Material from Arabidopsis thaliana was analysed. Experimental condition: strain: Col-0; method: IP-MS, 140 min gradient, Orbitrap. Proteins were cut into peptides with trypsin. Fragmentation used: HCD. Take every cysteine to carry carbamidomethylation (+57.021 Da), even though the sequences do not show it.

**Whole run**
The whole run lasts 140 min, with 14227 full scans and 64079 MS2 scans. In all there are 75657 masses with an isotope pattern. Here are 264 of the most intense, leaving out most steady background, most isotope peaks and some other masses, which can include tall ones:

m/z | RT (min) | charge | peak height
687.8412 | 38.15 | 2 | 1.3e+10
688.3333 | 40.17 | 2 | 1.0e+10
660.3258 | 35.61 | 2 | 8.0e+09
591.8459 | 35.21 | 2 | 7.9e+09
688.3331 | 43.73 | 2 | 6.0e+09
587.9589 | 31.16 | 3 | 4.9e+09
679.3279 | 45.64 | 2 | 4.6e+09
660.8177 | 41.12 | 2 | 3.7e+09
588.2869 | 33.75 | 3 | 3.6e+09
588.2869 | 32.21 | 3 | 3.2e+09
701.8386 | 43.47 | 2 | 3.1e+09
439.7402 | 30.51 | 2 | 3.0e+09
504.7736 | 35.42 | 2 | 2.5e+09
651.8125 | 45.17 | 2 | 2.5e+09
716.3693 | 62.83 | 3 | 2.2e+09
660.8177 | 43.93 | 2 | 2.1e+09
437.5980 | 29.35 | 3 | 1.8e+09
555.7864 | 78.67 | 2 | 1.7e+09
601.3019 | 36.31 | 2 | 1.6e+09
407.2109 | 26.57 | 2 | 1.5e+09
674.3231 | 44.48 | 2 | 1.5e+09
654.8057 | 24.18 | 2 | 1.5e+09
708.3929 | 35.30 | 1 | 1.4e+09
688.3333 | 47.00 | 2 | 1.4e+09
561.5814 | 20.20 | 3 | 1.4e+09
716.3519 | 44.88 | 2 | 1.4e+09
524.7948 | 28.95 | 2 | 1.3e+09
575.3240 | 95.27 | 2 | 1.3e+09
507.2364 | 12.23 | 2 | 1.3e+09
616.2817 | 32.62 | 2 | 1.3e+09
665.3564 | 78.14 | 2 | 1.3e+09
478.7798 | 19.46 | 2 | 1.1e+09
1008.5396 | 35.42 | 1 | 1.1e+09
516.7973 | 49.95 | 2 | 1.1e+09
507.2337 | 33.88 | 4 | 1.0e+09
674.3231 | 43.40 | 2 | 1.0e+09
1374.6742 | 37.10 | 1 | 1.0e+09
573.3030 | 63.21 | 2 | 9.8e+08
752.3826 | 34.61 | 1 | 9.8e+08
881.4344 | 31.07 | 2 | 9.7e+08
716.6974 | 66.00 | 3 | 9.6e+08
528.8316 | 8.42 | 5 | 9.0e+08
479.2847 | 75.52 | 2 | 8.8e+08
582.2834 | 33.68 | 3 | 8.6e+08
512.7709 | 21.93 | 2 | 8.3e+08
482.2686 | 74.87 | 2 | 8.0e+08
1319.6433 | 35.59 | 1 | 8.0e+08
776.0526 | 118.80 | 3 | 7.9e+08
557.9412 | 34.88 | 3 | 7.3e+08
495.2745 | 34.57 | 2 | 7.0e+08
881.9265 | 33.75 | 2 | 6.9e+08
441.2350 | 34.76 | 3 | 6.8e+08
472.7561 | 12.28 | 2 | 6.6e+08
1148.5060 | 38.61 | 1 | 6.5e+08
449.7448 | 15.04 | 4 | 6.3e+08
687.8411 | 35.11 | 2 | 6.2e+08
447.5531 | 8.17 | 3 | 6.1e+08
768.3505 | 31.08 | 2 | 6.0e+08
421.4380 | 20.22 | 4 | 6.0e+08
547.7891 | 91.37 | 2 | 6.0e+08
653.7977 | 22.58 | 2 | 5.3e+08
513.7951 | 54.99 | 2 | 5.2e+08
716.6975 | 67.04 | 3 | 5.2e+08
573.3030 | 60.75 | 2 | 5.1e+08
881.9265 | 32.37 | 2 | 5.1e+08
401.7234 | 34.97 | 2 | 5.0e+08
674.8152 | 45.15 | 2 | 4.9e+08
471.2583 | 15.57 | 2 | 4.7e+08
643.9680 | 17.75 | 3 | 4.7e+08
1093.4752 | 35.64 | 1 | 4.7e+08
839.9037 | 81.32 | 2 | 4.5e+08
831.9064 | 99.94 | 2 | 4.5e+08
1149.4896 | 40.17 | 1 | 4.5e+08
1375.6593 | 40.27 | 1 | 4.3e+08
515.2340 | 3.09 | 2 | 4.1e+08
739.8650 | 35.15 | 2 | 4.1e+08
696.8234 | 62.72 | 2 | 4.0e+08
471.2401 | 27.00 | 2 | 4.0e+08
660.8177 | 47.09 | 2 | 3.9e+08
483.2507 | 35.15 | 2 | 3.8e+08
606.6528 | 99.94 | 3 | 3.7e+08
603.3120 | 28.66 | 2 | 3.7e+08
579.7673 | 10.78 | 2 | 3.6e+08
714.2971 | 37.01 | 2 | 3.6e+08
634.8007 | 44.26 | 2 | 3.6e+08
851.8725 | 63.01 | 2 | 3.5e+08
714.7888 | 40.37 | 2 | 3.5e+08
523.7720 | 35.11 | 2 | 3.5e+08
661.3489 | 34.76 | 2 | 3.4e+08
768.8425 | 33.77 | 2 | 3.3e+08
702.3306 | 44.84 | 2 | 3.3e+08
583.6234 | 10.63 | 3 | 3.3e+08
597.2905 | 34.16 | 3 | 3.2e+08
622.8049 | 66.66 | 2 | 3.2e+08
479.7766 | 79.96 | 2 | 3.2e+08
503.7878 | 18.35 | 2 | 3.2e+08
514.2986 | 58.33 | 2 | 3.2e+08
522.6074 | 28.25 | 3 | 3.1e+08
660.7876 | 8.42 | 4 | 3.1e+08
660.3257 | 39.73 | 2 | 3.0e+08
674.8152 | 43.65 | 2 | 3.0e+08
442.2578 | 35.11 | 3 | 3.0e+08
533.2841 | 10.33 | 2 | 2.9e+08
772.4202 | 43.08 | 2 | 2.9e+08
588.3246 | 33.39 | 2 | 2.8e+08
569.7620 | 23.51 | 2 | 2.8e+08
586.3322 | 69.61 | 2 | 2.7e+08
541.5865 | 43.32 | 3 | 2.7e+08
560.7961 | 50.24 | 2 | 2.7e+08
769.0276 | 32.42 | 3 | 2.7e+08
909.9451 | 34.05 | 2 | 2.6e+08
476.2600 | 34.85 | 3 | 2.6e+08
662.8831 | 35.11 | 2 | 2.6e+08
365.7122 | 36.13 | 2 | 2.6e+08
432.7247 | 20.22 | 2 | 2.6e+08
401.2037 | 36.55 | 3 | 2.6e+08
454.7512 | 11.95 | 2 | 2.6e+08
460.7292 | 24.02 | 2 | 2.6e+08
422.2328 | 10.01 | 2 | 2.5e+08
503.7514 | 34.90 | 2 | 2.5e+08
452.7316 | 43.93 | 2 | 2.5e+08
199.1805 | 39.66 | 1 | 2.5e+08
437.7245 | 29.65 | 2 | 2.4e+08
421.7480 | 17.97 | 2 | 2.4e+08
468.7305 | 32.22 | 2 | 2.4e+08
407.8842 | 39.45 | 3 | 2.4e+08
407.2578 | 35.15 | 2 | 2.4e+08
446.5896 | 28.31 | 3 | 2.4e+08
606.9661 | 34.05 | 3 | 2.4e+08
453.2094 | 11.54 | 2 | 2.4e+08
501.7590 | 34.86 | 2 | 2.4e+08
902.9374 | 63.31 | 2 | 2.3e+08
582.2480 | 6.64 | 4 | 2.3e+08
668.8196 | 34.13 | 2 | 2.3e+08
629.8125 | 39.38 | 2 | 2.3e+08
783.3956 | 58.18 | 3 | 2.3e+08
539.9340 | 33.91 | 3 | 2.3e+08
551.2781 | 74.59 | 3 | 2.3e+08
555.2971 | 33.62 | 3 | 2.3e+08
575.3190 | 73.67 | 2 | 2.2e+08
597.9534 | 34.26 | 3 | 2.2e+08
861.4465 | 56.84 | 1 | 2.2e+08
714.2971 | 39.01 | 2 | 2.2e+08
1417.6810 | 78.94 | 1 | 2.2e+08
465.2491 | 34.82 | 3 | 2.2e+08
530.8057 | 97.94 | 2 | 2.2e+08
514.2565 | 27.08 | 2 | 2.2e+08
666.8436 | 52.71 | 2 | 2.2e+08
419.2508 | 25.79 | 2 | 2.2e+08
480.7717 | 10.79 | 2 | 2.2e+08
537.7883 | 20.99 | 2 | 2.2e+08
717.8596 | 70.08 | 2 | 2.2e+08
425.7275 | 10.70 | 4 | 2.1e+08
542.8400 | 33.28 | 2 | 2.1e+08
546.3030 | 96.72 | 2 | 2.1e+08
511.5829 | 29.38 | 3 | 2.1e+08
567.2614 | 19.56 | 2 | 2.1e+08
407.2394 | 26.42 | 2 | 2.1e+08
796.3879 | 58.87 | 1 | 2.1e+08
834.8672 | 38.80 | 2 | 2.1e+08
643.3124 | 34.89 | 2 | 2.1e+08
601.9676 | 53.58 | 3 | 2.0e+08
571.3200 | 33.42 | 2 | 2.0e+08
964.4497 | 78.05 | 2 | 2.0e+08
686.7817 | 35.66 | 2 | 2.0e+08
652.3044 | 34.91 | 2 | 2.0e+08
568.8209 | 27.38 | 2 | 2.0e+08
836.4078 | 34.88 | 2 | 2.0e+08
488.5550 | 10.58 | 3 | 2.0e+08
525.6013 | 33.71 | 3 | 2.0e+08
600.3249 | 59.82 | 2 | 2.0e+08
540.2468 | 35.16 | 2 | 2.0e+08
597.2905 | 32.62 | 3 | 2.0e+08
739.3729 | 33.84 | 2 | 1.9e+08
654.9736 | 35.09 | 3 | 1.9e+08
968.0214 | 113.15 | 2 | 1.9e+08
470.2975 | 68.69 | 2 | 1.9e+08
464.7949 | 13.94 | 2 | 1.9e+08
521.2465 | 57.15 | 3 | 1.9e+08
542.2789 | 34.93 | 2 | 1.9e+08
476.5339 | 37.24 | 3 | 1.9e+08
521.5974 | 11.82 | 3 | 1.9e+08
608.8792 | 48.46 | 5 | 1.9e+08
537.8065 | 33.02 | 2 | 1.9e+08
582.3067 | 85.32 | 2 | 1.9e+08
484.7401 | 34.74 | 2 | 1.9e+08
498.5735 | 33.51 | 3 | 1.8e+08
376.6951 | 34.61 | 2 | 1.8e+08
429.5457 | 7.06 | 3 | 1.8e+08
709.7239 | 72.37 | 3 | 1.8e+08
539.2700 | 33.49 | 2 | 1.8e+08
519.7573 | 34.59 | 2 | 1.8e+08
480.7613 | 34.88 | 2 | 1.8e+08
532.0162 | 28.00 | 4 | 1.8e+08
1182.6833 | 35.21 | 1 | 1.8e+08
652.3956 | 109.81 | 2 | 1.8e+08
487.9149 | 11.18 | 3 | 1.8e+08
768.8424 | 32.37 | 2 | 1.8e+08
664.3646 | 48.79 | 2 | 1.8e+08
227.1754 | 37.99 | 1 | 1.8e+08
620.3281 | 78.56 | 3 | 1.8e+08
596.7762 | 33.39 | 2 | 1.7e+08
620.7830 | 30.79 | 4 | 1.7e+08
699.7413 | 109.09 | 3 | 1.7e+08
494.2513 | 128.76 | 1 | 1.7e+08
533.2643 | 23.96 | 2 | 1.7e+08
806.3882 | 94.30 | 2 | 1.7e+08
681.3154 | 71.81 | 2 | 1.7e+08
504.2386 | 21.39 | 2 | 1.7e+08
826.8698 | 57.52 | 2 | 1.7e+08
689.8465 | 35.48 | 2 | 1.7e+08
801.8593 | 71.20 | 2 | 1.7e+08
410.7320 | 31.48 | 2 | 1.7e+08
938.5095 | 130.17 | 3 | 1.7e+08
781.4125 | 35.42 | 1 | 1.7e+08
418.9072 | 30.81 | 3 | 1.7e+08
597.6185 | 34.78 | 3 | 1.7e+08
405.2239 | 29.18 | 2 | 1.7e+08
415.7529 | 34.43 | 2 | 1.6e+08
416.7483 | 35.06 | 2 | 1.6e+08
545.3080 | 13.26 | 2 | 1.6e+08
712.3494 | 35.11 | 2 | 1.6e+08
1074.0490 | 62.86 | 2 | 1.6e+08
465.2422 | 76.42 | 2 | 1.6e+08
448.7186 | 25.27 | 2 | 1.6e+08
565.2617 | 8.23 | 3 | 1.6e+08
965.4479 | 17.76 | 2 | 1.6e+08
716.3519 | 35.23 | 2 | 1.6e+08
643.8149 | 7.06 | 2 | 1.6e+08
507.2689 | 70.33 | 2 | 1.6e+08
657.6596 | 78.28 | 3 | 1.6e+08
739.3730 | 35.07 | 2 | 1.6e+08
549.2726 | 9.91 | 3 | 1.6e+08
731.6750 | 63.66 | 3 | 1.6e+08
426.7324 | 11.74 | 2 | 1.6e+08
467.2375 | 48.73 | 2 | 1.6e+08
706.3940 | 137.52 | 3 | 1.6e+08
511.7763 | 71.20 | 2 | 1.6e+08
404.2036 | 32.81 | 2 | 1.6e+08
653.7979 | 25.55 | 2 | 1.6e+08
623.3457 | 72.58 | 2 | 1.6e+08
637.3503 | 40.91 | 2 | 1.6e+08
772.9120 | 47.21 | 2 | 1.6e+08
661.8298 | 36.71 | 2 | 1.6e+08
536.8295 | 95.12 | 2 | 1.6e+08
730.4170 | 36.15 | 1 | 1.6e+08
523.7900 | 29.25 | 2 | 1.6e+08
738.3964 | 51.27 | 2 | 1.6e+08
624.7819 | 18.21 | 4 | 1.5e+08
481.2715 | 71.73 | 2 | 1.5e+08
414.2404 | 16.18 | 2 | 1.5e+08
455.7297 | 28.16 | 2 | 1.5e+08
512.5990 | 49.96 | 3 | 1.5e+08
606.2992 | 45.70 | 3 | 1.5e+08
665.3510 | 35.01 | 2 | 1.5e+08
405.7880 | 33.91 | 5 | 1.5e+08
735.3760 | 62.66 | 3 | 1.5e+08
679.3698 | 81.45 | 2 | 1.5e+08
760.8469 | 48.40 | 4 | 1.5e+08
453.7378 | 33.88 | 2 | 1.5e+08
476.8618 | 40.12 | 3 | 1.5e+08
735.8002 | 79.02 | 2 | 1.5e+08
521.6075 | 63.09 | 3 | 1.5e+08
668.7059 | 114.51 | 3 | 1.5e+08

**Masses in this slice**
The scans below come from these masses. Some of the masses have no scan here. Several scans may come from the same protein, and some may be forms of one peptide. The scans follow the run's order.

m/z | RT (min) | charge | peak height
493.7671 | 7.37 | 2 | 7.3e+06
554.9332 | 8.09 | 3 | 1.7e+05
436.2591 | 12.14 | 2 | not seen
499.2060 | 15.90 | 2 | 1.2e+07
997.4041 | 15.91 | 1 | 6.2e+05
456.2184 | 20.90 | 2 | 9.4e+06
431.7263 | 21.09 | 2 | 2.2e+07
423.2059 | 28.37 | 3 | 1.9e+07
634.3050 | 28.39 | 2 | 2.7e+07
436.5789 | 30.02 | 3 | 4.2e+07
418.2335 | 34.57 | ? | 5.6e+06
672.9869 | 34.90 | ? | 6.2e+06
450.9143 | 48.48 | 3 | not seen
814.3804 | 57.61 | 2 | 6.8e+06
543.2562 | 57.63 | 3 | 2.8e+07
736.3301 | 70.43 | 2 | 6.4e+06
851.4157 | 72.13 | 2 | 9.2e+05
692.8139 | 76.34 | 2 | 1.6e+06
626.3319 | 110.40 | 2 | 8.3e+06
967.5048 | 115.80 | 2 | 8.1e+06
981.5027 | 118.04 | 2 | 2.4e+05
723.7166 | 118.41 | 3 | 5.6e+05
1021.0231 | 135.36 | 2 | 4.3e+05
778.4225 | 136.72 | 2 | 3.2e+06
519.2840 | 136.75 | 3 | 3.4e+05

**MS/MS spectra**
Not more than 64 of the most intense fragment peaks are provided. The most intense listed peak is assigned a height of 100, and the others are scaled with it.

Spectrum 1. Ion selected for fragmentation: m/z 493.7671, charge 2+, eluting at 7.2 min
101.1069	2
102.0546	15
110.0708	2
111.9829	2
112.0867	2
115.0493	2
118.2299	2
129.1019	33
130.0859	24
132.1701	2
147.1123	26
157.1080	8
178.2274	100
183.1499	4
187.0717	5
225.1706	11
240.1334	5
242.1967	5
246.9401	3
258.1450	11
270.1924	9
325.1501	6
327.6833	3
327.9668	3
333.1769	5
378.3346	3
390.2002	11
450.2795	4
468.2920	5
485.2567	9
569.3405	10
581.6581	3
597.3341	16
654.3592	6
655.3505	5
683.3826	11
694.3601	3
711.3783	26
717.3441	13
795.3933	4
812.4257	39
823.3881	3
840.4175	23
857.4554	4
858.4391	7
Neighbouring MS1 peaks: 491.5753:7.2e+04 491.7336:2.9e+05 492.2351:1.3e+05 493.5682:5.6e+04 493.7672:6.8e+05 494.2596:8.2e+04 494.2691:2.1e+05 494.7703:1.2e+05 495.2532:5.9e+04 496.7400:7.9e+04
Likeliest peptide: RIPTEGGEK
Probability correct: 99%
Fragment annotation: 812.4257 [y8-H2O], 129.1019 [y1-H2O], 147.1123 [y1], 711.3783 [b7], 130.0859 [y1-NH3], 840.4175 [b8], 597.3341 [b5], 102.0546 [immonium E], 717.3441 [y7], 390.2002 [y4], 258.1450 [y2-H2O], 683.3826 [a7], 569.3405 [a5], 485.2567 [prec-NH3^2+], 270.1924 [b2], 654.3592 [b6], 242.1967 [a2], 333.1769 [y3], 187.0717 [int. EG], 468.2920 [b4], 450.2795 [b4-H2O], 823.3881 [b8-NH3], 694.3601 [b7-NH3], 327.6833 [b6^2+], 112.0867 [immonium R-NH3], 115.0493 [int. GG], 101.1069 [immonium K]

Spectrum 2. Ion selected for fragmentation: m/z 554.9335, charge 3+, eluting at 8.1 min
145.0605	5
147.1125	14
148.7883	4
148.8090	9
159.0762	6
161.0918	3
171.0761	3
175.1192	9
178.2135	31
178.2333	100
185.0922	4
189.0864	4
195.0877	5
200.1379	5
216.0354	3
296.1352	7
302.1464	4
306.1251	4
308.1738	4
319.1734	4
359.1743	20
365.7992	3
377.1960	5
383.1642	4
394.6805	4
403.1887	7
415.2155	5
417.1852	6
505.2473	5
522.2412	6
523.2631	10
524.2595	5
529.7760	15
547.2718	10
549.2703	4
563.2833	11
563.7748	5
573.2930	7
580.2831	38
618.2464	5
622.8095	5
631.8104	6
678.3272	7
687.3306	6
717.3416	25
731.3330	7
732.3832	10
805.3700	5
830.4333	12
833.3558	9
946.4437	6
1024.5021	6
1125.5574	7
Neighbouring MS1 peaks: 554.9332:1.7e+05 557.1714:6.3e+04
Likeliest peptide: SGQQHTGHIHGGFSGR
Probability correct: 99%
Fragment annotation: 580.2831 [y6], 717.3416 [y7], 359.1743 [y7^2+], 830.4333 [y8], 563.2833 [y11^2+], 523.2631 [y5], 175.1192 [y1], 833.3558 [b8], 296.1352 [int. HTG], 1125.5574 [y11], 631.8104 [y12^2+], 687.3306 [y13-NH3^2+], 1024.5021 [y10], 417.1852 [b8^2+], 946.4437 [b9], 505.2473 [y5-H2O], 622.8095 [y12-H2O^2+], 805.3700 [a8], 145.0605 [b2], 319.1734 [y3], 383.1642 [b4-H2O], 302.1464 [y3-NH3], 308.1738 [int. GHI]

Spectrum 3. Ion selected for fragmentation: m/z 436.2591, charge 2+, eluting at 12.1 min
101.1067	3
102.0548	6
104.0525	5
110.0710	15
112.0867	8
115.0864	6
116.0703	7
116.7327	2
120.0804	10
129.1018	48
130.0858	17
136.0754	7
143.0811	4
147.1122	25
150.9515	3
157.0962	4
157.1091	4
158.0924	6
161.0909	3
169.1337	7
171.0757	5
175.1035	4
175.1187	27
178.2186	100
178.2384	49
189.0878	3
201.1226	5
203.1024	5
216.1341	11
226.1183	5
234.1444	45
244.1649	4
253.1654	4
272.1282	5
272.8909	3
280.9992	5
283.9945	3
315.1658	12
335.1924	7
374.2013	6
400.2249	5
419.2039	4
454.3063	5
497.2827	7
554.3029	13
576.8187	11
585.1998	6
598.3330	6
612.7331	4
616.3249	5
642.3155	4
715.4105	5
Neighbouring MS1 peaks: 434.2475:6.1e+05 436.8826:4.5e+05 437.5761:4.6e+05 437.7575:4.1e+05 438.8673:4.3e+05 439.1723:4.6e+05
Likeliest peptide: unassigned

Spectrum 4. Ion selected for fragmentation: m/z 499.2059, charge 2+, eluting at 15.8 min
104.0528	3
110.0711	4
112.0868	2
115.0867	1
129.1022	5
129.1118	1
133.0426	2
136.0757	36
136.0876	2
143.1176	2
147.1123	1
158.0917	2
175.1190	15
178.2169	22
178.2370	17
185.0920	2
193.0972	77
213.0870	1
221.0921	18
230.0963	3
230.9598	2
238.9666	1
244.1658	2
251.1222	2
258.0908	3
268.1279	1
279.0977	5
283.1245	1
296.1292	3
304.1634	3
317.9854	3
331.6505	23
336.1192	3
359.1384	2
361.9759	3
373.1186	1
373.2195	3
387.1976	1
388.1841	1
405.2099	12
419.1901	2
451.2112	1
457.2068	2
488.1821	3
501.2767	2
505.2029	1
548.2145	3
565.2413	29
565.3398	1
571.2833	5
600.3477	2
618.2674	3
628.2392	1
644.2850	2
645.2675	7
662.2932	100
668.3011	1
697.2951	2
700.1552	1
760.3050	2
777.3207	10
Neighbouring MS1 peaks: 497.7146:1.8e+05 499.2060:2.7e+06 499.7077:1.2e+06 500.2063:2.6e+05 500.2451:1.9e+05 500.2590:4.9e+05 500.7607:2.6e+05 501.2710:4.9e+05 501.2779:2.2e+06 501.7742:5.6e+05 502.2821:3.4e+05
Likeliest peptide: GYDPCTER
Probability correct: 99%
Fragment annotation: 662.2932 [y5], 193.0972 [a2], 136.0757 [immonium Y], 565.2413 [y4], 331.6505 [y5^2+], 221.0921 [b2], 175.1190 [y1], 405.2099 [y3], 777.3207 [y6], 645.2675 [y5-NH3], 279.0977 [int. YD], 258.0908 [int. PC], 336.1192 [b3], 548.2145 [y4-NH3], 230.0963 [int. PC-CO], 488.1821 [int. PCTE], 304.1634 [y2], 185.0920 [int. DP-CO], 644.2850 [y5-H2O], 112.0868 [immonium R-NH3], 359.1384 [int. PCT], 158.0917 [y1-NH3], 133.0426 [immonium C(cam)], 213.0870 [int. DP], 388.1841 [y3-NH3], 373.1186 [int. DPC], 387.1976 [y3-H2O], 283.1245 [y4^2+]

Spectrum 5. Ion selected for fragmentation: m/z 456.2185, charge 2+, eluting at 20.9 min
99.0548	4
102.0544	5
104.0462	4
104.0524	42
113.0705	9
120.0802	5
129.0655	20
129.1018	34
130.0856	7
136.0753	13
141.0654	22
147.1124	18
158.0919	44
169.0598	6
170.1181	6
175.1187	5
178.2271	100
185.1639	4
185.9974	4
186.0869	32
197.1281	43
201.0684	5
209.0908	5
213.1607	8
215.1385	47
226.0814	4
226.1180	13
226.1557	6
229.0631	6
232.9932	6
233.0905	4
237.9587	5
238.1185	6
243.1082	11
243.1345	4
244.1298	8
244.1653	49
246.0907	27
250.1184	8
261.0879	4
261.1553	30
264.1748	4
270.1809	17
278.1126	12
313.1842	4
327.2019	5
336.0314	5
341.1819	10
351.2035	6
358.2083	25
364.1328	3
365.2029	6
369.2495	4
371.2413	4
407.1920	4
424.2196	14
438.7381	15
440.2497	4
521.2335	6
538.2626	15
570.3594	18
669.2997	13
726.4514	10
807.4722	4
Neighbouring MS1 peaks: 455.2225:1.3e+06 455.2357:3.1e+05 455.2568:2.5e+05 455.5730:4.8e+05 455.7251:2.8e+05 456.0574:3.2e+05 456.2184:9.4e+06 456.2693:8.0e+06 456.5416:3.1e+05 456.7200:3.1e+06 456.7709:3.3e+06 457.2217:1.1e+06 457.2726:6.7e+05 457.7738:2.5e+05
Likeliest peptide: EIMNYNK
Probability correct: 99%
Fragment annotation: 215.1385 [a2], 104.0524 [immonium M], 129.1018 [y1-H2O], 261.1553 [y2], 147.1124 [y1], 538.2626 [y4], 424.2196 [y3], 136.0753 [immonium Y], 669.2997 [y5], 244.1298 [y2-NH3], 130.0856 [y1-NH3], 521.2335 [y4-NH3], 102.0544 [a1], 243.1345 [b2], 407.1920 [y3-NH3]

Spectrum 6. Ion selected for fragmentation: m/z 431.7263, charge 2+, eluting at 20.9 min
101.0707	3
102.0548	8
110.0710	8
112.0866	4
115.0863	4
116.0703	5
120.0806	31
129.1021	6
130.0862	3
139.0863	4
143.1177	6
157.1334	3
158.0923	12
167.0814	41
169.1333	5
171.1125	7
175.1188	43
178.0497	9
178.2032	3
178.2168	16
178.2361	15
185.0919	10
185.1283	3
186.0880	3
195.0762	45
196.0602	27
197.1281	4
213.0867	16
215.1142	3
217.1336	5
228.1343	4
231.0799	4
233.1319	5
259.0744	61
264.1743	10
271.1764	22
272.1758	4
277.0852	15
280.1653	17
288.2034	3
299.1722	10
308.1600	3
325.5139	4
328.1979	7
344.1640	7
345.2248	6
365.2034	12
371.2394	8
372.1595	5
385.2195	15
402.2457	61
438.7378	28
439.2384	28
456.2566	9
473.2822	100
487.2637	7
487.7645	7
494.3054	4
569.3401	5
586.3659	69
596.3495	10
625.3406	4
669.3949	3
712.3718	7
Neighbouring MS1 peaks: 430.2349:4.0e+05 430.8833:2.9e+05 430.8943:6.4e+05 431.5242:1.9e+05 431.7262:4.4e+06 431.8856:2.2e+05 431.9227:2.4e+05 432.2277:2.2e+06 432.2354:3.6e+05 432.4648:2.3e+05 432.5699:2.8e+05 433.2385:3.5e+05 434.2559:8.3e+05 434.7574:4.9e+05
Likeliest peptide: EM[+15.9949]IAGGIR
Probability correct: 99%
Fragment annotation: 473.2822 [y5], 586.3659 [y6], 259.0744 [b2-H2O], 402.2457 [y4], 175.1188 [y1], 271.1764 [y2-NH3], 213.0867 [b2-CH4SO], 277.0852 [b2], 385.2195 [y4-NH3], 158.0923 [y1-NH3], 299.1722 [int. IAGG], 456.2566 [y5-NH3], 102.0548 [a1], 328.1979 [y3-NH3], 171.1125 [int. GI], 345.2248 [y3], 143.1177 [int. GI-CO], 372.1595 [b3-H2O], 569.3401 [y6-NH3], 112.0866 [immonium R-NH3], 228.1343 [int. GGI], 186.0880 [int. AGG], 288.2034 [y2], 157.1334 [int. IA-CO], 185.1283 [int. IA]

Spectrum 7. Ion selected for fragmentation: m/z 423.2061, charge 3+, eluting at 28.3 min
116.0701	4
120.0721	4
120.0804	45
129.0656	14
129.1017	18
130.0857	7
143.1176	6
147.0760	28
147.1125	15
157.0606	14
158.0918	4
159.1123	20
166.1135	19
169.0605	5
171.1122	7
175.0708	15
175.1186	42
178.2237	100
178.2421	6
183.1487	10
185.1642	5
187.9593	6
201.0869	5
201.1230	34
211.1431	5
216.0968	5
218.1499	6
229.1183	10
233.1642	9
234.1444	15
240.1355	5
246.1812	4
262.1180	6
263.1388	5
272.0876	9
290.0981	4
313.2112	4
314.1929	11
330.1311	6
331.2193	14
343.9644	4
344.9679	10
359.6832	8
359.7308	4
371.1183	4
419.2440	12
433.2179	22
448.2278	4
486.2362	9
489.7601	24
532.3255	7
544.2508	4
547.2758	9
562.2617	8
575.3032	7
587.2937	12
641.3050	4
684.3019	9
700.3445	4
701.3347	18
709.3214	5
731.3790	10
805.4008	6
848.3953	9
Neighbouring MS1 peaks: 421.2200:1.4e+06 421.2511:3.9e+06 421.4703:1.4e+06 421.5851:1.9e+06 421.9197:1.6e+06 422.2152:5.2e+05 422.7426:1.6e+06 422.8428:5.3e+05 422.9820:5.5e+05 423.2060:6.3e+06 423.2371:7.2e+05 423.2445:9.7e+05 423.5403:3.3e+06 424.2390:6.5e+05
Likeliest peptide: SSDLFNTGDRR
Probability correct: 99%
Fragment annotation: 120.0804 [immonium F], 175.1186 [y1], 201.1230 [int. DL-CO], 147.0760 [a2], 489.7601 [y8^2+], 433.2179 [y7^2+], 166.1135 [y2^2+], 701.3347 [y6-NH3], 175.0708 [b2], 331.2193 [y2], 157.0606 [b2-H2O], 587.2937 [y5-NH3], 314.1929 [y2-NH3], 229.1183 [int. DL], 848.3953 [y7-NH3], 486.2362 [y4-NH3], 272.0876 [b3-H2O], 547.2758 [y9^2+], 359.6832 [y6^2+], 262.1180 [int. FN], 216.0968 [int. NT], 313.2112 [y2-H2O], 158.0918 [y1-NH3], 290.0981 [b3], 700.3445 [y6-H2O]

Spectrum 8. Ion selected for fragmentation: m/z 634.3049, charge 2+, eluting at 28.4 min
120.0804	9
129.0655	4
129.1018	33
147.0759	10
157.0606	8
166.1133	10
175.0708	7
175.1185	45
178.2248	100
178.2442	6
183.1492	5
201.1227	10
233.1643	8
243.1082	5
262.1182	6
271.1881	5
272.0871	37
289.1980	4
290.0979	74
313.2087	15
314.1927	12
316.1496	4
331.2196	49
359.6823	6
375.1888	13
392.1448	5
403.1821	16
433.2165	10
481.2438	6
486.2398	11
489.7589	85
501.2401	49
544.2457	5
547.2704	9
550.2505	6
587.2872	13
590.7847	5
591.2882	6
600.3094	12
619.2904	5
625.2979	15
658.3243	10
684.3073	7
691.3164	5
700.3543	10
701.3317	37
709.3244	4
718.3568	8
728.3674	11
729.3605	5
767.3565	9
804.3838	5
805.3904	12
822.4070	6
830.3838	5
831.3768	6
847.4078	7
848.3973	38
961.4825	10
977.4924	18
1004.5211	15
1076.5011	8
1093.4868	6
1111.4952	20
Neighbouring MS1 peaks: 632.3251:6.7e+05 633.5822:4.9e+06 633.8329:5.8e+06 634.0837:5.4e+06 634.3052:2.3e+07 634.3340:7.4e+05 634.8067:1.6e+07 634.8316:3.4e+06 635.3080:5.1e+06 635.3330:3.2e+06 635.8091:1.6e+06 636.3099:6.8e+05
The same neutral mass as scan 7, at another charge and at about the same time. The peaks in common include that scan's b2, b3, y1, y2, y6^2+, y7^2+, y8^2+ and y9^2+.
Likeliest peptide: SSDLFNTGDRR
Probability correct: 99%
Fragment annotation: 489.7589 [y8^2+], 290.0979 [b3], 331.2196 [y2], 175.1185 [y1], 848.3973 [y7-NH3], 272.0871 [b3-H2O], 701.3317 [y6-NH3], 403.1821 [b4], 313.2087 [y2-H2O], 625.2979 [prec-H2O^2+], 375.1888 [a4], 587.2872 [y5-NH3], 314.1927 [y2-NH3], 486.2398 [y4-NH3], 961.4825 [y8-NH3], 433.2165 [y7^2+], 147.0759 [a2], 120.0804 [immonium F], 547.2704 [y9^2+], 157.0606 [b2-H2O], 718.3568 [y6], 1076.5011 [y9-NH3], 175.0708 [b2], 847.4078 [y7-H2O], 1093.4868 [b10], 481.2438 [y8-NH3^2+], 359.6823 [y6^2+], 262.1182 [int. FN], 550.2505 [b5], 591.2882 [y10^2+ 13C], 590.7847 [y10^2+], 316.1496 [int. SDL]
Probable second peptide in the scan: RAASDVQQNQVTTKPSVSVESTAK, 4+, precursor 633.58. Ions: 501.2401 [b5], 600.3094 [b6], 728.3674 [b7], 1004.5211 [y10]

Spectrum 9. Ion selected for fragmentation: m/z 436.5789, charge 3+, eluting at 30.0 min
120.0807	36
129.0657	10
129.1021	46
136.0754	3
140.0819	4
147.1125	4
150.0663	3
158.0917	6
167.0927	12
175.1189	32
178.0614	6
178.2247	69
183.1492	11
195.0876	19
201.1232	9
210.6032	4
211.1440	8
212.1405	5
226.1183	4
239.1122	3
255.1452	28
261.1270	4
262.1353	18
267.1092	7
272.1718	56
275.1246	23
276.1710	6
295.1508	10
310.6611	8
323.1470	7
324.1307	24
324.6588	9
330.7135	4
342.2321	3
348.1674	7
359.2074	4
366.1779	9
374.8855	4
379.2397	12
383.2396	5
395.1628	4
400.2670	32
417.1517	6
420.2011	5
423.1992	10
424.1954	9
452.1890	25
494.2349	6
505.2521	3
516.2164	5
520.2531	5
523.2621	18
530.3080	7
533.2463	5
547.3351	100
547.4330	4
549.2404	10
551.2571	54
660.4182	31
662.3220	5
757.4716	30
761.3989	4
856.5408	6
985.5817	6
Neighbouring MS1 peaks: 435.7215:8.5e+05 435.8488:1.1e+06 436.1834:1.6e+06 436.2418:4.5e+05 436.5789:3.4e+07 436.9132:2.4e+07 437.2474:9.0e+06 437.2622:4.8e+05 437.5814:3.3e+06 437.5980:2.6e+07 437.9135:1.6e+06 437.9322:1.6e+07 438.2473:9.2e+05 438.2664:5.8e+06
Likeliest peptide: GAGHEVPLFKPR
Probability correct: 99%
Fragment annotation: 547.3351 [y4], 272.1718 [y2], 551.2571 [b6], 120.0807 [immonium F], 175.1189 [y1], 400.2670 [y3], 660.4182 [y5], 757.4716 [y6], 255.1452 [y2-NH3], 452.1890 [b5], 324.1307 [int. GHE], 195.0876 [int. GH], 523.2621 [a6], 379.2397 [y6^2+], 167.0927 [int. GH-CO], 183.1492 [int. PL-CO], 423.1992 [int. GHEV], 129.0657 [b2], 295.1508 [a4], 366.1779 [int. HEV], 424.1954 [a5], 324.6588 [b7^2+], 211.1440 [int. PL], 323.1470 [b4], 267.1092 [int. HE], 348.1674 [int. HEV-H2O], 530.3080 [y4-NH3], 276.1710 [int. FK], 158.0917 [a3], 985.5817 [y8], 856.5408 [y7], 533.2463 [b6-H2O], 383.2396 [y3-NH3], 330.7135 [y5^2+], 761.3989 [b8], 374.8855 [y9^3+], 239.1122 [int. HE-CO]

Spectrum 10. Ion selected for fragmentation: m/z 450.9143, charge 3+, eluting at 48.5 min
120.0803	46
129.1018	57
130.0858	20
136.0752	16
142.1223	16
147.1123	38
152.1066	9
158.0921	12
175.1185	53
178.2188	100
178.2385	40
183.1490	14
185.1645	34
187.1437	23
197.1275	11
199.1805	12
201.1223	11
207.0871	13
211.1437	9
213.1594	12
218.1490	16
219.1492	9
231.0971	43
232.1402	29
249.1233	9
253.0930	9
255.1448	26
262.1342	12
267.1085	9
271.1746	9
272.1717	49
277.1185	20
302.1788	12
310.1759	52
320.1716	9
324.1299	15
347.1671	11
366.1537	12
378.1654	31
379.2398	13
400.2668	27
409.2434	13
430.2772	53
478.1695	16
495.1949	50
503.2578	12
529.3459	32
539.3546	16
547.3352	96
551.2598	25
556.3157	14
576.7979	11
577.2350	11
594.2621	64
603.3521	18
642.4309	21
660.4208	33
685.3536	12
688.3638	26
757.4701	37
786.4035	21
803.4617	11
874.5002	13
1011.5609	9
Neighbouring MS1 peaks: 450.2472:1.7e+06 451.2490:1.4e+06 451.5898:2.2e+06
Relative to scan 9, the neutral mass is about 43.01 Da heavier. Recurring here: that scan's y1, y2, y3, y4, y5, y6 and y6^2+. Shifted by that mass: scan 9's b4 to 366.1537, b5 to 495.1949, b6 to 594.2621.
Likeliest peptide: [+43.0058]-GAGHEVPLFKPR
Probability correct: 85%
Close rivals: something unlisted 15%
Fragment annotation: 547.3352 [y4], 594.2621 [b6], 175.1185 [y1], 495.1949 [b5], 272.1717 [y2], 120.0803 [immonium F], 757.4701 [y6], 660.4208 [y5], 400.2668 [y3], 255.1448 [y2-NH3], 324.1299 [int. GHE], 379.2398 [y6^2+], 366.1537 [b4], 158.0921 [y1-NH3]

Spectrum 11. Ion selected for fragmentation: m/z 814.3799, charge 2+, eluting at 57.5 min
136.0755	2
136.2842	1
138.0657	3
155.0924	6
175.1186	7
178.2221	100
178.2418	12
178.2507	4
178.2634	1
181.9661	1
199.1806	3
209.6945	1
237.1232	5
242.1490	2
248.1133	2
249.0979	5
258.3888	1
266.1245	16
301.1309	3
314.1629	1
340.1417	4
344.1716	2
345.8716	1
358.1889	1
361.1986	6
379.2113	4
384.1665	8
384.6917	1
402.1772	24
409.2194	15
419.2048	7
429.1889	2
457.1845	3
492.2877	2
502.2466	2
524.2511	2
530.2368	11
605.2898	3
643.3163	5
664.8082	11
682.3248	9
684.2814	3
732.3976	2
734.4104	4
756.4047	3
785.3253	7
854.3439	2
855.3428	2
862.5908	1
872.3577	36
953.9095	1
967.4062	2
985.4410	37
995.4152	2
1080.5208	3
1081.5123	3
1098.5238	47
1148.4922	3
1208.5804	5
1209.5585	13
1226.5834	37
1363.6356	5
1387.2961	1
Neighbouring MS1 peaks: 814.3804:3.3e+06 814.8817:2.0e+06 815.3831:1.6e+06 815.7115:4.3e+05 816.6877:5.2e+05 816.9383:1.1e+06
Likeliest peptide: TYHQLISTCDFSR
Probability correct: 99%
Fragment annotation: 1098.5238 [y9], 1226.5834 [y10], 985.4410 [y8], 872.3577 [y7], 402.1772 [b3], 266.1245 [int. HQ], 409.2194 [y3], 1209.5585 [y10-NH3], 530.2368 [b4], 682.3248 [y11^2+], 384.1665 [b3-H2O], 785.3253 [y6], 175.1186 [y1], 237.1232 [a2], 643.3163 [b5], 1208.5804 [y10-H2O], 1363.6356 [y11], 379.2113 [int. HQL], 301.1309 [int. YH], 1080.5208 [y9-H2O], 684.2814 [y5], 756.4047 [b6], 429.1889 [int. YHQ], 524.2511 [y4], 136.0755 [immonium Y], 242.1490 [int. QL], 854.3439 [y7-H2O]

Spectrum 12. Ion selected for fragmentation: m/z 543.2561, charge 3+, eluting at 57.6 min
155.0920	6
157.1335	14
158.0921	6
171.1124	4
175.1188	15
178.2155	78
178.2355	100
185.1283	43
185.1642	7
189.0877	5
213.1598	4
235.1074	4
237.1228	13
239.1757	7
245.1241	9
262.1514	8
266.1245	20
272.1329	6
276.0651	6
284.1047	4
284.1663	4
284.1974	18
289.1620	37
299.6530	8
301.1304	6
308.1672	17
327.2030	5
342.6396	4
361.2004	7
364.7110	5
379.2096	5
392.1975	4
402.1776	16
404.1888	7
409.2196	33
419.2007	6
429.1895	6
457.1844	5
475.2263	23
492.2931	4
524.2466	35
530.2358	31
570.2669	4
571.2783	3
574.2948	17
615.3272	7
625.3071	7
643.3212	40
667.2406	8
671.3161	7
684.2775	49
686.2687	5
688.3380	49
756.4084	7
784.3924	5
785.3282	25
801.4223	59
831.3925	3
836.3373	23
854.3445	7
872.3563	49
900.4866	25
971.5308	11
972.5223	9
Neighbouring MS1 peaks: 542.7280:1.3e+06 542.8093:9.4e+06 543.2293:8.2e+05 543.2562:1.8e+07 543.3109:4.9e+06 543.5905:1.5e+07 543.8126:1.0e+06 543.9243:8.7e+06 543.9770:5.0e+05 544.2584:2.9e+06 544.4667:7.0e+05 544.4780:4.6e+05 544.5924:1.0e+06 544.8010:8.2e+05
Same neutral mass as scan 11, in a different charge state and at about the same time. Recurring here: that scan's b5, b6, y1, y3, y4, y5, y6 and y7.
Likeliest peptide: TYHQLISTCDFSR
Probability correct: 99%
Fragment annotation: 684.2775 [y5], 872.3563 [y7], 643.3212 [b5], 524.2466 [y4], 409.2196 [y3], 530.2358 [b4], 785.3282 [y6], 402.1776 [b3], 175.1188 [y1], 237.1228 [a2], 245.1241 [y2-NH3], 262.1514 [y2], 854.3445 [y7-H2O], 625.3071 [b5-H2O], 615.3272 [a5], 756.4084 [b6], 158.0921 [y1-NH3], 429.1895 [int. YHQ], 379.2096 [int. HQL], 342.6396 [y5^2+], 392.1975 [y3-NH3], 492.2931 [int. HQLI]
Probable second peptide in the scan: LAVLNVADNR, 2+, precursor 542.81. Ions: 185.1283 [b2], 284.1974 [b3], 289.1620 [y2], 404.1888 [y3], 475.2263 [y4], 574.2948 [y5], 688.3380 [y6], 801.4223 [y7], 900.4866 [y8], 971.5308 [y9]

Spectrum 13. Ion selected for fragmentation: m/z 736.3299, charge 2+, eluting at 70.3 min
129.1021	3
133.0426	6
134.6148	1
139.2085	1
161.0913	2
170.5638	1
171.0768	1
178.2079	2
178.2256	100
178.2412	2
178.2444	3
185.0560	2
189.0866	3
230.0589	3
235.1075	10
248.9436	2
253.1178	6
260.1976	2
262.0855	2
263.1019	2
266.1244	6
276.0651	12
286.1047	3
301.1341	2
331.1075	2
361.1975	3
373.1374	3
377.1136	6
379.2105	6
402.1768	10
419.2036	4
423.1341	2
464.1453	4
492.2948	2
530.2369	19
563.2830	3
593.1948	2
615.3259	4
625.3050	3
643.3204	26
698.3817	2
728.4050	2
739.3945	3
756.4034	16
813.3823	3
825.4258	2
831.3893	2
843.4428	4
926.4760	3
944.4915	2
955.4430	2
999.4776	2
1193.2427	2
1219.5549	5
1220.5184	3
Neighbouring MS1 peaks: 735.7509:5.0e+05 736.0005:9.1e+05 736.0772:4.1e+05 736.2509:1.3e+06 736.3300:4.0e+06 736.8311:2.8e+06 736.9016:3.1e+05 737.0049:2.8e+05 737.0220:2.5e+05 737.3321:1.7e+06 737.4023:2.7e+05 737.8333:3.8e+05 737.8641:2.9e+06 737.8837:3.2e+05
Relative to scan 11, this peptide measures about 156.10 Da lighter. Shared peaks include that scan's b3, b4, b5 and b6. Moved by the same mass: scan 11's y3 to 253.1178 (y2 here).
Likeliest peptide: TYHQLISTCDFS
Probability correct: 99%
Fragment annotation: 643.3204 [b5], 530.2369 [b4], 756.4034 [b6], 235.1075 [y2-H2O], 402.1768 [b3], 133.0426 [immonium C(cam)], 253.1178 [y2], 377.1136 [int. TCD], 379.2105 [int. HQL], 1219.5549 [b10], 843.4428 [b7], 464.1453 [int. STCD], 615.3259 [a5], 625.3050 [b5-H2O], 926.4760 [b8-H2O], 423.1341 [int. CDF], 728.4050 [a6], 492.2948 [int. HQLI], 944.4915 [b8], 825.4258 [b7-H2O]

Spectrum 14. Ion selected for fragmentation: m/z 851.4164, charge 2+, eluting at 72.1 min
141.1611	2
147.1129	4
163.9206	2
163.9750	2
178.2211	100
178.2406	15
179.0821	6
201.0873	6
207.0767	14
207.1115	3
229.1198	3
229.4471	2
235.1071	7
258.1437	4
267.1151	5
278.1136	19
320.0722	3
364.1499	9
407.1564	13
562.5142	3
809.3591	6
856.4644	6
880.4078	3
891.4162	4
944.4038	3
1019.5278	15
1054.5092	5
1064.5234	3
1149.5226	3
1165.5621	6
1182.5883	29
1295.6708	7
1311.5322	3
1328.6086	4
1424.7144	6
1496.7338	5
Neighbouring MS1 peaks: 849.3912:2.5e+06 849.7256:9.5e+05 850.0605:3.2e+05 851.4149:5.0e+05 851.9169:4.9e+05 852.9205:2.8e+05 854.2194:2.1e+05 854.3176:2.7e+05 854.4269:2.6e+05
Likeliest peptide: [+43.0058]-YAEIYYNRPDVQK
Probability correct: 85%
Close rivals: something unlisted 15%
Fragment annotation: 1182.5883 [y9], 278.1136 [b2], 1019.5278 [y8], 207.0767 [b1], 407.1564 [b3], 1295.6708 [y10], 201.0873 [int. AE], 179.0821 [a1], 1165.5621 [y9-NH3], 856.4644 [y7], 1424.7144 [y11], 258.1437 [y2-NH3], 147.1129 [y1]

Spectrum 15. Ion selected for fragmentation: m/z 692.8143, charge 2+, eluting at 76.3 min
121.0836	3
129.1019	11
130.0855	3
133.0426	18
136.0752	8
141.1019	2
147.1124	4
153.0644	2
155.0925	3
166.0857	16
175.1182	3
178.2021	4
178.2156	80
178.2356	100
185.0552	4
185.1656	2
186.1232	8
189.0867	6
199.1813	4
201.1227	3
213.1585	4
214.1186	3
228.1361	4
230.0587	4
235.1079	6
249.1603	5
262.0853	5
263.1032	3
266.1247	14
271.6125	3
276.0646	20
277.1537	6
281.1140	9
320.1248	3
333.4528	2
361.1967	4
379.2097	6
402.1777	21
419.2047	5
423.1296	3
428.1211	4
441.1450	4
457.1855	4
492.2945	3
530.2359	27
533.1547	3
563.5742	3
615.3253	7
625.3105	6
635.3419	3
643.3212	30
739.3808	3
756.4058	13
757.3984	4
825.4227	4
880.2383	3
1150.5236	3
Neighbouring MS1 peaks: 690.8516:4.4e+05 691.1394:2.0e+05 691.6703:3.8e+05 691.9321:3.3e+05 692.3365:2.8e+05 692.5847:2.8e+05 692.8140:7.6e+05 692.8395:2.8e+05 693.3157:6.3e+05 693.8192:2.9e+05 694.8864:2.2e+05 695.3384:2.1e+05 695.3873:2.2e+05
Relative to scan 13, this peptide measures about 87.03 Da lighter. The peaks in common include scan 13's b3, b4, b5 and b6. Shifted by that mass: that scan's y2 to 166.0857 (y1 here).
Likeliest peptide: TYHQLISTCDF
Probability correct: 99%
Fragment annotation: 643.3212 [b5], 530.2359 [b4], 402.1777 [b3], 133.0426 [immonium C(cam)], 166.0857 [y1], 756.4058 [b6], 281.1140 [y2], 136.0752 [immonium Y], 615.3253 [a5], 625.3105 [b5-H2O], 379.2097 [int. HQL], 441.1450 [y3], 825.4227 [b7-H2O], 263.1032 [y2-H2O], 423.1296 [y3-H2O], 492.2945 [int. HQLI], 739.3808 [b6-NH3]

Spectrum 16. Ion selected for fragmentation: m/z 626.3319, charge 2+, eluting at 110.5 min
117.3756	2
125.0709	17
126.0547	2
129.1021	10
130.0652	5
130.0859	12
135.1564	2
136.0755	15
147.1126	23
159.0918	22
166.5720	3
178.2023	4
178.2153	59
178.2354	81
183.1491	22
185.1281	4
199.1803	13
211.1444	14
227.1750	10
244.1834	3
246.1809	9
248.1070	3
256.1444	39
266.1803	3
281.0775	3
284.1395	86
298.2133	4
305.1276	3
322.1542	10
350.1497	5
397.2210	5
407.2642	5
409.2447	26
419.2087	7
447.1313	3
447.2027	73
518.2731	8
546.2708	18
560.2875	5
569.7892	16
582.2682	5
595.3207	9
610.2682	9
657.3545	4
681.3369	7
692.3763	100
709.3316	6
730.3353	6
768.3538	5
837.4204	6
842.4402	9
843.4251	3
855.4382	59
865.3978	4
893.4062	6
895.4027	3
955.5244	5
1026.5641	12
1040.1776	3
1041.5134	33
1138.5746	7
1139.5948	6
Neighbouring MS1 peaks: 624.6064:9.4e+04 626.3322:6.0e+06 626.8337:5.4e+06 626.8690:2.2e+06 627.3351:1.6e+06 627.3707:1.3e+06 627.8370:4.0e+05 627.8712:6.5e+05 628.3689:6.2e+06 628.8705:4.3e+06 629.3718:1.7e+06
Likeliest peptide: LPWYPWYVK
Probability correct: 99%
Fragment annotation: 692.3763 [y5], 447.2027 [int. PWY], 855.4382 [y6], 1041.5134 [y7], 409.2447 [y3], 147.1126 [y1], 159.0918 [immonium W], 183.1491 [a2], 546.2708 [int. PWYV], 569.7892 [y8^2+], 136.0755 [immonium Y], 211.1444 [b2], 130.0859 [y1-NH3], 129.1021 [y1-H2O], 246.1809 [y2], 610.2682 [int. YPWY], 595.3207 [y4], 1138.5746 [y8], 730.3353 [int. PWYPW], 560.2875 [b4], 397.2210 [b3], 843.4251 [b6]
Probable second peptide in the scan: ILALNASYFLK, 2+, precursor 626.87. Ions: 227.1750 [b2], 298.2133 [b3], 407.2642 [y3], 842.4402 [y7], 955.5244 [y8], 1026.5641 [y9]

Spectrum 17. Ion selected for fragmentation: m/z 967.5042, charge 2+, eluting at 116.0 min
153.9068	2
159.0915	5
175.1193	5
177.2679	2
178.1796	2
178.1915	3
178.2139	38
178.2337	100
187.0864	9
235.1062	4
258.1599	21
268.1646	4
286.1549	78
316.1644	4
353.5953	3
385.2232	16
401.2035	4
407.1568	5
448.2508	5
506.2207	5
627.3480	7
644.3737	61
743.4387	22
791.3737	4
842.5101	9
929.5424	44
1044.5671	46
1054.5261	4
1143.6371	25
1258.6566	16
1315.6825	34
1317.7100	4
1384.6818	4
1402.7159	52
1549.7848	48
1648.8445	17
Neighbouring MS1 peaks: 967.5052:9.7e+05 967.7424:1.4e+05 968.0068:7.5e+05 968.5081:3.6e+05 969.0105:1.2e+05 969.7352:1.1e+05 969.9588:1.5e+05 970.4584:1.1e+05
Likeliest peptide: VWVFSGDVDSVVPVTATR
Probability correct: 99%
Fragment annotation: 286.1549 [b2], 644.3737 [y6], 1402.7159 [y14], 1549.7848 [y15], 1044.5671 [y10], 929.5424 [y9], 1315.6825 [y13], 1143.6371 [y11], 743.4387 [y7], 258.1599 [a2], 1648.8445 [y16], 385.2232 [b3], 1258.6566 [y12], 842.5101 [y8], 627.3480 [y6-NH3], 407.1568 [int. FSGD], 175.1193 [y1], 448.2508 [y4], 159.0915 [immonium W], 235.1062 [int. FS], 791.3737 [b7], 401.2035 [int. VDSV]

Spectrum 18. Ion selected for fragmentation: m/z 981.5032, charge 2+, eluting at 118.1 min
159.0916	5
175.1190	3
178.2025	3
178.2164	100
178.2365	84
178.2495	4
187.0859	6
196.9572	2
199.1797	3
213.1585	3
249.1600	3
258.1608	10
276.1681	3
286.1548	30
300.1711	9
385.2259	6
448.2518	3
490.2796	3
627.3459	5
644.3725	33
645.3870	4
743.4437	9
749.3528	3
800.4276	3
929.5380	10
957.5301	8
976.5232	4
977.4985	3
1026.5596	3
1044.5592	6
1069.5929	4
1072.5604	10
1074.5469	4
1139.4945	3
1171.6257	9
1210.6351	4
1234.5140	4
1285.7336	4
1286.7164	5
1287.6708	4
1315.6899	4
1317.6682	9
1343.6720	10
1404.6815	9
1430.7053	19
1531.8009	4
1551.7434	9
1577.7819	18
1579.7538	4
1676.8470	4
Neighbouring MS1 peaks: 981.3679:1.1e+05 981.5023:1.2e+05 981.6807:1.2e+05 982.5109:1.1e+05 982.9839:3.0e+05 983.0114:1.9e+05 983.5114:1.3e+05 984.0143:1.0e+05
Against scan 17, this peptide measures about 28.00 Da heavier. Recurring here: scan 17's b2, b3, y1, y4, y6 and y7. Shifted by that mass: scan 17's y9 to 957.5301, y10 to 1072.5604, y11 to 1171.6257, y13 to 1343.6720, y14 to 1430.7053.
Likeliest peptide: VWVFSGDVDS[+27.9949]VVPVTATR
Probability correct: 75%
Close rivals: something unlisted 25%
Fragment annotation: 644.3725 [y6], 286.1548 [b2], 1430.7053 [y14], 1577.7819 [y15], 1343.6720 [y13], 258.1608 [a2], 1072.5604 [y10], 743.4437 [y7], 1171.6257 [y11], 957.5301 [y9], 385.2259 [b3], 159.0916 [immonium W], 627.3459 [y6-NH3], 1676.8470 [y16], 448.2518 [y4], 175.1190 [y1], 276.1681 [y2]

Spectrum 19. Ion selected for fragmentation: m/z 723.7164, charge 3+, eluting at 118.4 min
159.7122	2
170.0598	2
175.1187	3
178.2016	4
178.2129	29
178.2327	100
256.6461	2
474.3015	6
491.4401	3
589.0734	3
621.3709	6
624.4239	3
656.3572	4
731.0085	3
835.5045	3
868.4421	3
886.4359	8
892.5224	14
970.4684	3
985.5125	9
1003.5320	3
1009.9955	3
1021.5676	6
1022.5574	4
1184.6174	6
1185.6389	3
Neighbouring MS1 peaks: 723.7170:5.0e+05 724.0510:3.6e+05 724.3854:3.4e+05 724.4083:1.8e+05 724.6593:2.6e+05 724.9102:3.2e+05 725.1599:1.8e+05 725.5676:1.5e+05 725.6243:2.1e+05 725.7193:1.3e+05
Likeliest peptide: KQVGGWTEVYEGLTFVTVR
Probability correct: 99%
Fragment annotation: 892.5224 [y8], 985.5125 [b9], 886.4359 [b8], 1021.5676 [y9], 621.3709 [y5], 474.3015 [y4], 1184.6174 [y10], 656.3572 [b6], 175.1187 [y1], 835.5045 [y7], 868.4421 [b8-H2O]

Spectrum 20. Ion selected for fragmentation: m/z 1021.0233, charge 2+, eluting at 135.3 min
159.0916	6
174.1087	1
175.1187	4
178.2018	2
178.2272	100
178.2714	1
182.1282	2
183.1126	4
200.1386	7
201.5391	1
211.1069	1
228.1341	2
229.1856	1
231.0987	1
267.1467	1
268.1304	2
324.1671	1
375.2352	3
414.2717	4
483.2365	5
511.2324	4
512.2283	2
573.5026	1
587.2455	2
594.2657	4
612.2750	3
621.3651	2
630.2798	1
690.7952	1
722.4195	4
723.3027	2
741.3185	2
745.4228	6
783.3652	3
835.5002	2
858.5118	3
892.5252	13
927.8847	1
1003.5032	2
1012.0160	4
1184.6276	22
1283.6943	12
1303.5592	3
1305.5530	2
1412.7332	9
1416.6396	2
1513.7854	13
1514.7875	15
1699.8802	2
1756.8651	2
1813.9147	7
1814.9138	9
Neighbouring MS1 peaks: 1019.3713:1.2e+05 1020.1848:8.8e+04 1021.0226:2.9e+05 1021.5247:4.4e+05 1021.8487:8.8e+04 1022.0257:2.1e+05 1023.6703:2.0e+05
Relative to scan 19, the neutral mass is about 128.10 Da lighter. The peaks in common include that scan's y1, y5, y7, y8 and y10.
Likeliest peptide: QVGGWTEVYEGLTFVTVR
Probability correct: 99%
Fragment annotation: 1184.6276 [y10], 1514.7875 [y13 13C], 1513.7854 [y13], 892.5252 [y8], 1283.6943 [y11], 1814.9138 [y16 13C], 1412.7332 [y12], 1813.9147 [y16], 200.1386 [a2], 159.0916 [immonium W], 511.2324 [b5-NH3], 1012.0160 [prec-H2O^2+], 175.1187 [y1], 722.4195 [y6], 612.2750 [b6-NH3], 375.2352 [y3], 1756.8651 [y15], 621.3651 [y5], 835.5002 [y7], 268.1304 [b3-NH3], 1699.8802 [y14], 741.3185 [b7-NH3], 228.1341 [b2], 324.1671 [b4-H2O], 211.1069 [b2-NH3], 231.0987 [int. TE], 267.1467 [b3-H2O]

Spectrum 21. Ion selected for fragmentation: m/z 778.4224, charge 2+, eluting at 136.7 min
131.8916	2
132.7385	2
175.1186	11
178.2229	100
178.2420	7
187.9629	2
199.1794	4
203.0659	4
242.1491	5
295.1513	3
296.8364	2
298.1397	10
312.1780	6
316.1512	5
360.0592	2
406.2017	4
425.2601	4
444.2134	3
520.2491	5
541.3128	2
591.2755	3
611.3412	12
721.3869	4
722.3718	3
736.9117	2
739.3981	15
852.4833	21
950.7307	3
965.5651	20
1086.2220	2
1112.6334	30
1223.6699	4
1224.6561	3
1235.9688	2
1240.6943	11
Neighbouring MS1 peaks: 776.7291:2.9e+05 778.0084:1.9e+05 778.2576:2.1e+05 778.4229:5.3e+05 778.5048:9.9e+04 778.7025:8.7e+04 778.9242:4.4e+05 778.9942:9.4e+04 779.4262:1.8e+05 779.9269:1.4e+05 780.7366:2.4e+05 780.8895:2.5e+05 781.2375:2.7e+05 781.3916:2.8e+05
Likeliest peptide: DSLQFLIQWLHR
Probability correct: 99%
Fragment annotation: 1112.6334 [y8], 852.4833 [y6], 965.5651 [y7], 739.3981 [y5], 611.3412 [y4], 1240.6943 [y9], 175.1186 [y1], 298.1397 [b3-H2O], 312.1780 [y2], 242.1491 [int. LQ], 316.1512 [b3], 203.0659 [b2], 1223.6699 [y9-NH3], 425.2601 [y3], 295.1513 [y2-NH3], 444.2134 [b4], 591.2755 [b5], 722.3718 [y5-NH3], 541.3128 [int. LIQW]

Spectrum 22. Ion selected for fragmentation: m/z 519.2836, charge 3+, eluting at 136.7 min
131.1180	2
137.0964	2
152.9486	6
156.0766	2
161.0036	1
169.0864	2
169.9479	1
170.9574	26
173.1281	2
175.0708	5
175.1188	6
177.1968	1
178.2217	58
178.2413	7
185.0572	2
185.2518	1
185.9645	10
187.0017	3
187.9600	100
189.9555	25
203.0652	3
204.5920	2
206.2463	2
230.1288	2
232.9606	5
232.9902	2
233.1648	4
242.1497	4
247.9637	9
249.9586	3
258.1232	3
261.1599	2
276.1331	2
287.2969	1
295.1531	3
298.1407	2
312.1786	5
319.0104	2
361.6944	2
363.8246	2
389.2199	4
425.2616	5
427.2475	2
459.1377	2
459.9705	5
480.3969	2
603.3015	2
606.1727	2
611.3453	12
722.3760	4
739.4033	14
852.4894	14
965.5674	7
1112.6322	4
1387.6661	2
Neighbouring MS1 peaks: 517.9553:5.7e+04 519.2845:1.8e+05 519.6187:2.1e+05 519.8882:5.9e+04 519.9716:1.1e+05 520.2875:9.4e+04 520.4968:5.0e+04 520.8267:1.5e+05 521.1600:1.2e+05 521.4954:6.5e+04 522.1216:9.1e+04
Same neutral mass as scan 21, at another charge and at about the same time. Recurring here: scan 21's y1, y2, y3, y4, y5, y6, y7 and y8.
Likeliest peptide: DSLQFLIQWLHR
Probability correct: 99%
Fragment annotation: 739.4033 [y5], 852.4894 [y6], 611.3453 [y4], 965.5674 [y7], 175.1188 [y1], 175.0708 [a2], 312.1786 [y2], 425.2616 [y3], 722.3760 [y5-NH3], 389.2199 [int. LQF], 1112.6322 [y8], 295.1531 [y2-NH3], 203.0652 [b2], 361.6944 [y5-NH3^2+], 185.0572 [b2-H2O], 298.1407 [b3-H2O]

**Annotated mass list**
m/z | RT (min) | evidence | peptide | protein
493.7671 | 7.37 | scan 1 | RIPTEGGEK | SCPL25
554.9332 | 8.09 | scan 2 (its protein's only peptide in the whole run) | SGQQHTGHIHGGFSGR | VIR (rests on one peptide)
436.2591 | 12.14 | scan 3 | unknown | -
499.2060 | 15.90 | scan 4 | GYDPCTER | SCPL25
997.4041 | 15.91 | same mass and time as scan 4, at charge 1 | GYDPCTER | SCPL25
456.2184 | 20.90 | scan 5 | EIMNYNK | SCPL25
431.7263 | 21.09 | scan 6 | EM[+15.9949]IAGGIR | SCPL25
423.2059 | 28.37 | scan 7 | SSDLFNTGDRR | SCPL25
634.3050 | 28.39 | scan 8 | SSDLFNTGDRR | SCPL25
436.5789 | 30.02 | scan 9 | GAGHEVPLFKPR | SCPL25
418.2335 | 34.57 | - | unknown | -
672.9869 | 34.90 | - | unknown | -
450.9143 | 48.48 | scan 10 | [+43.0058]-GAGHEVPLFKPR | SCPL25
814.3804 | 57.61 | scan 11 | TYHQLISTCDFSR | SCPL25
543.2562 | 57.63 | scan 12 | TYHQLISTCDFSR | SCPL25
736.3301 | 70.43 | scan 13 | TYHQLISTCDFS | SCPL25
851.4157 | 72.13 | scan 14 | [+43.0058]-YAEIYYNRPDVQK | SCPL25
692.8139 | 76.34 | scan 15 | TYHQLISTCDF | SCPL25
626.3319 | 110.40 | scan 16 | LPWYPWYVK | SCPL25
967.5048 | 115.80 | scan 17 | VWVFSGDVDSVVPVTATR | SCPL25
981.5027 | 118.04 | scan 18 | VWVFSGDVDS[+27.9949]VVPVTATR (uncertain) | SCPL25, if the peptide is right
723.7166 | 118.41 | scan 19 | KQVGGWTEVYEGLTFVTVR | SCPL25
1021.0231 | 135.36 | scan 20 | QVGGWTEVYEGLTFVTVR | SCPL25
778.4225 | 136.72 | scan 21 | DSLQFLIQWLHR | SCPL25
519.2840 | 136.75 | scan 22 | DSLQFLIQWLHR | SCPL25

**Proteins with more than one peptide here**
- Scans 1, 4, 5, 6, 7, 8, 9, 10, 11, 12, 13, 14, 15, 16, 17, 19, 20, 21 and 22: 15 peptides of Serine carboxypeptidase-like 25 (SCPL25, Q8L9Y0). These scans cover residues 23-31, 145-155, 159-170, 197-203, 244-256, 322-342, 379-404 and 416-455 of its 473 residues. Scan 18 may belong here too.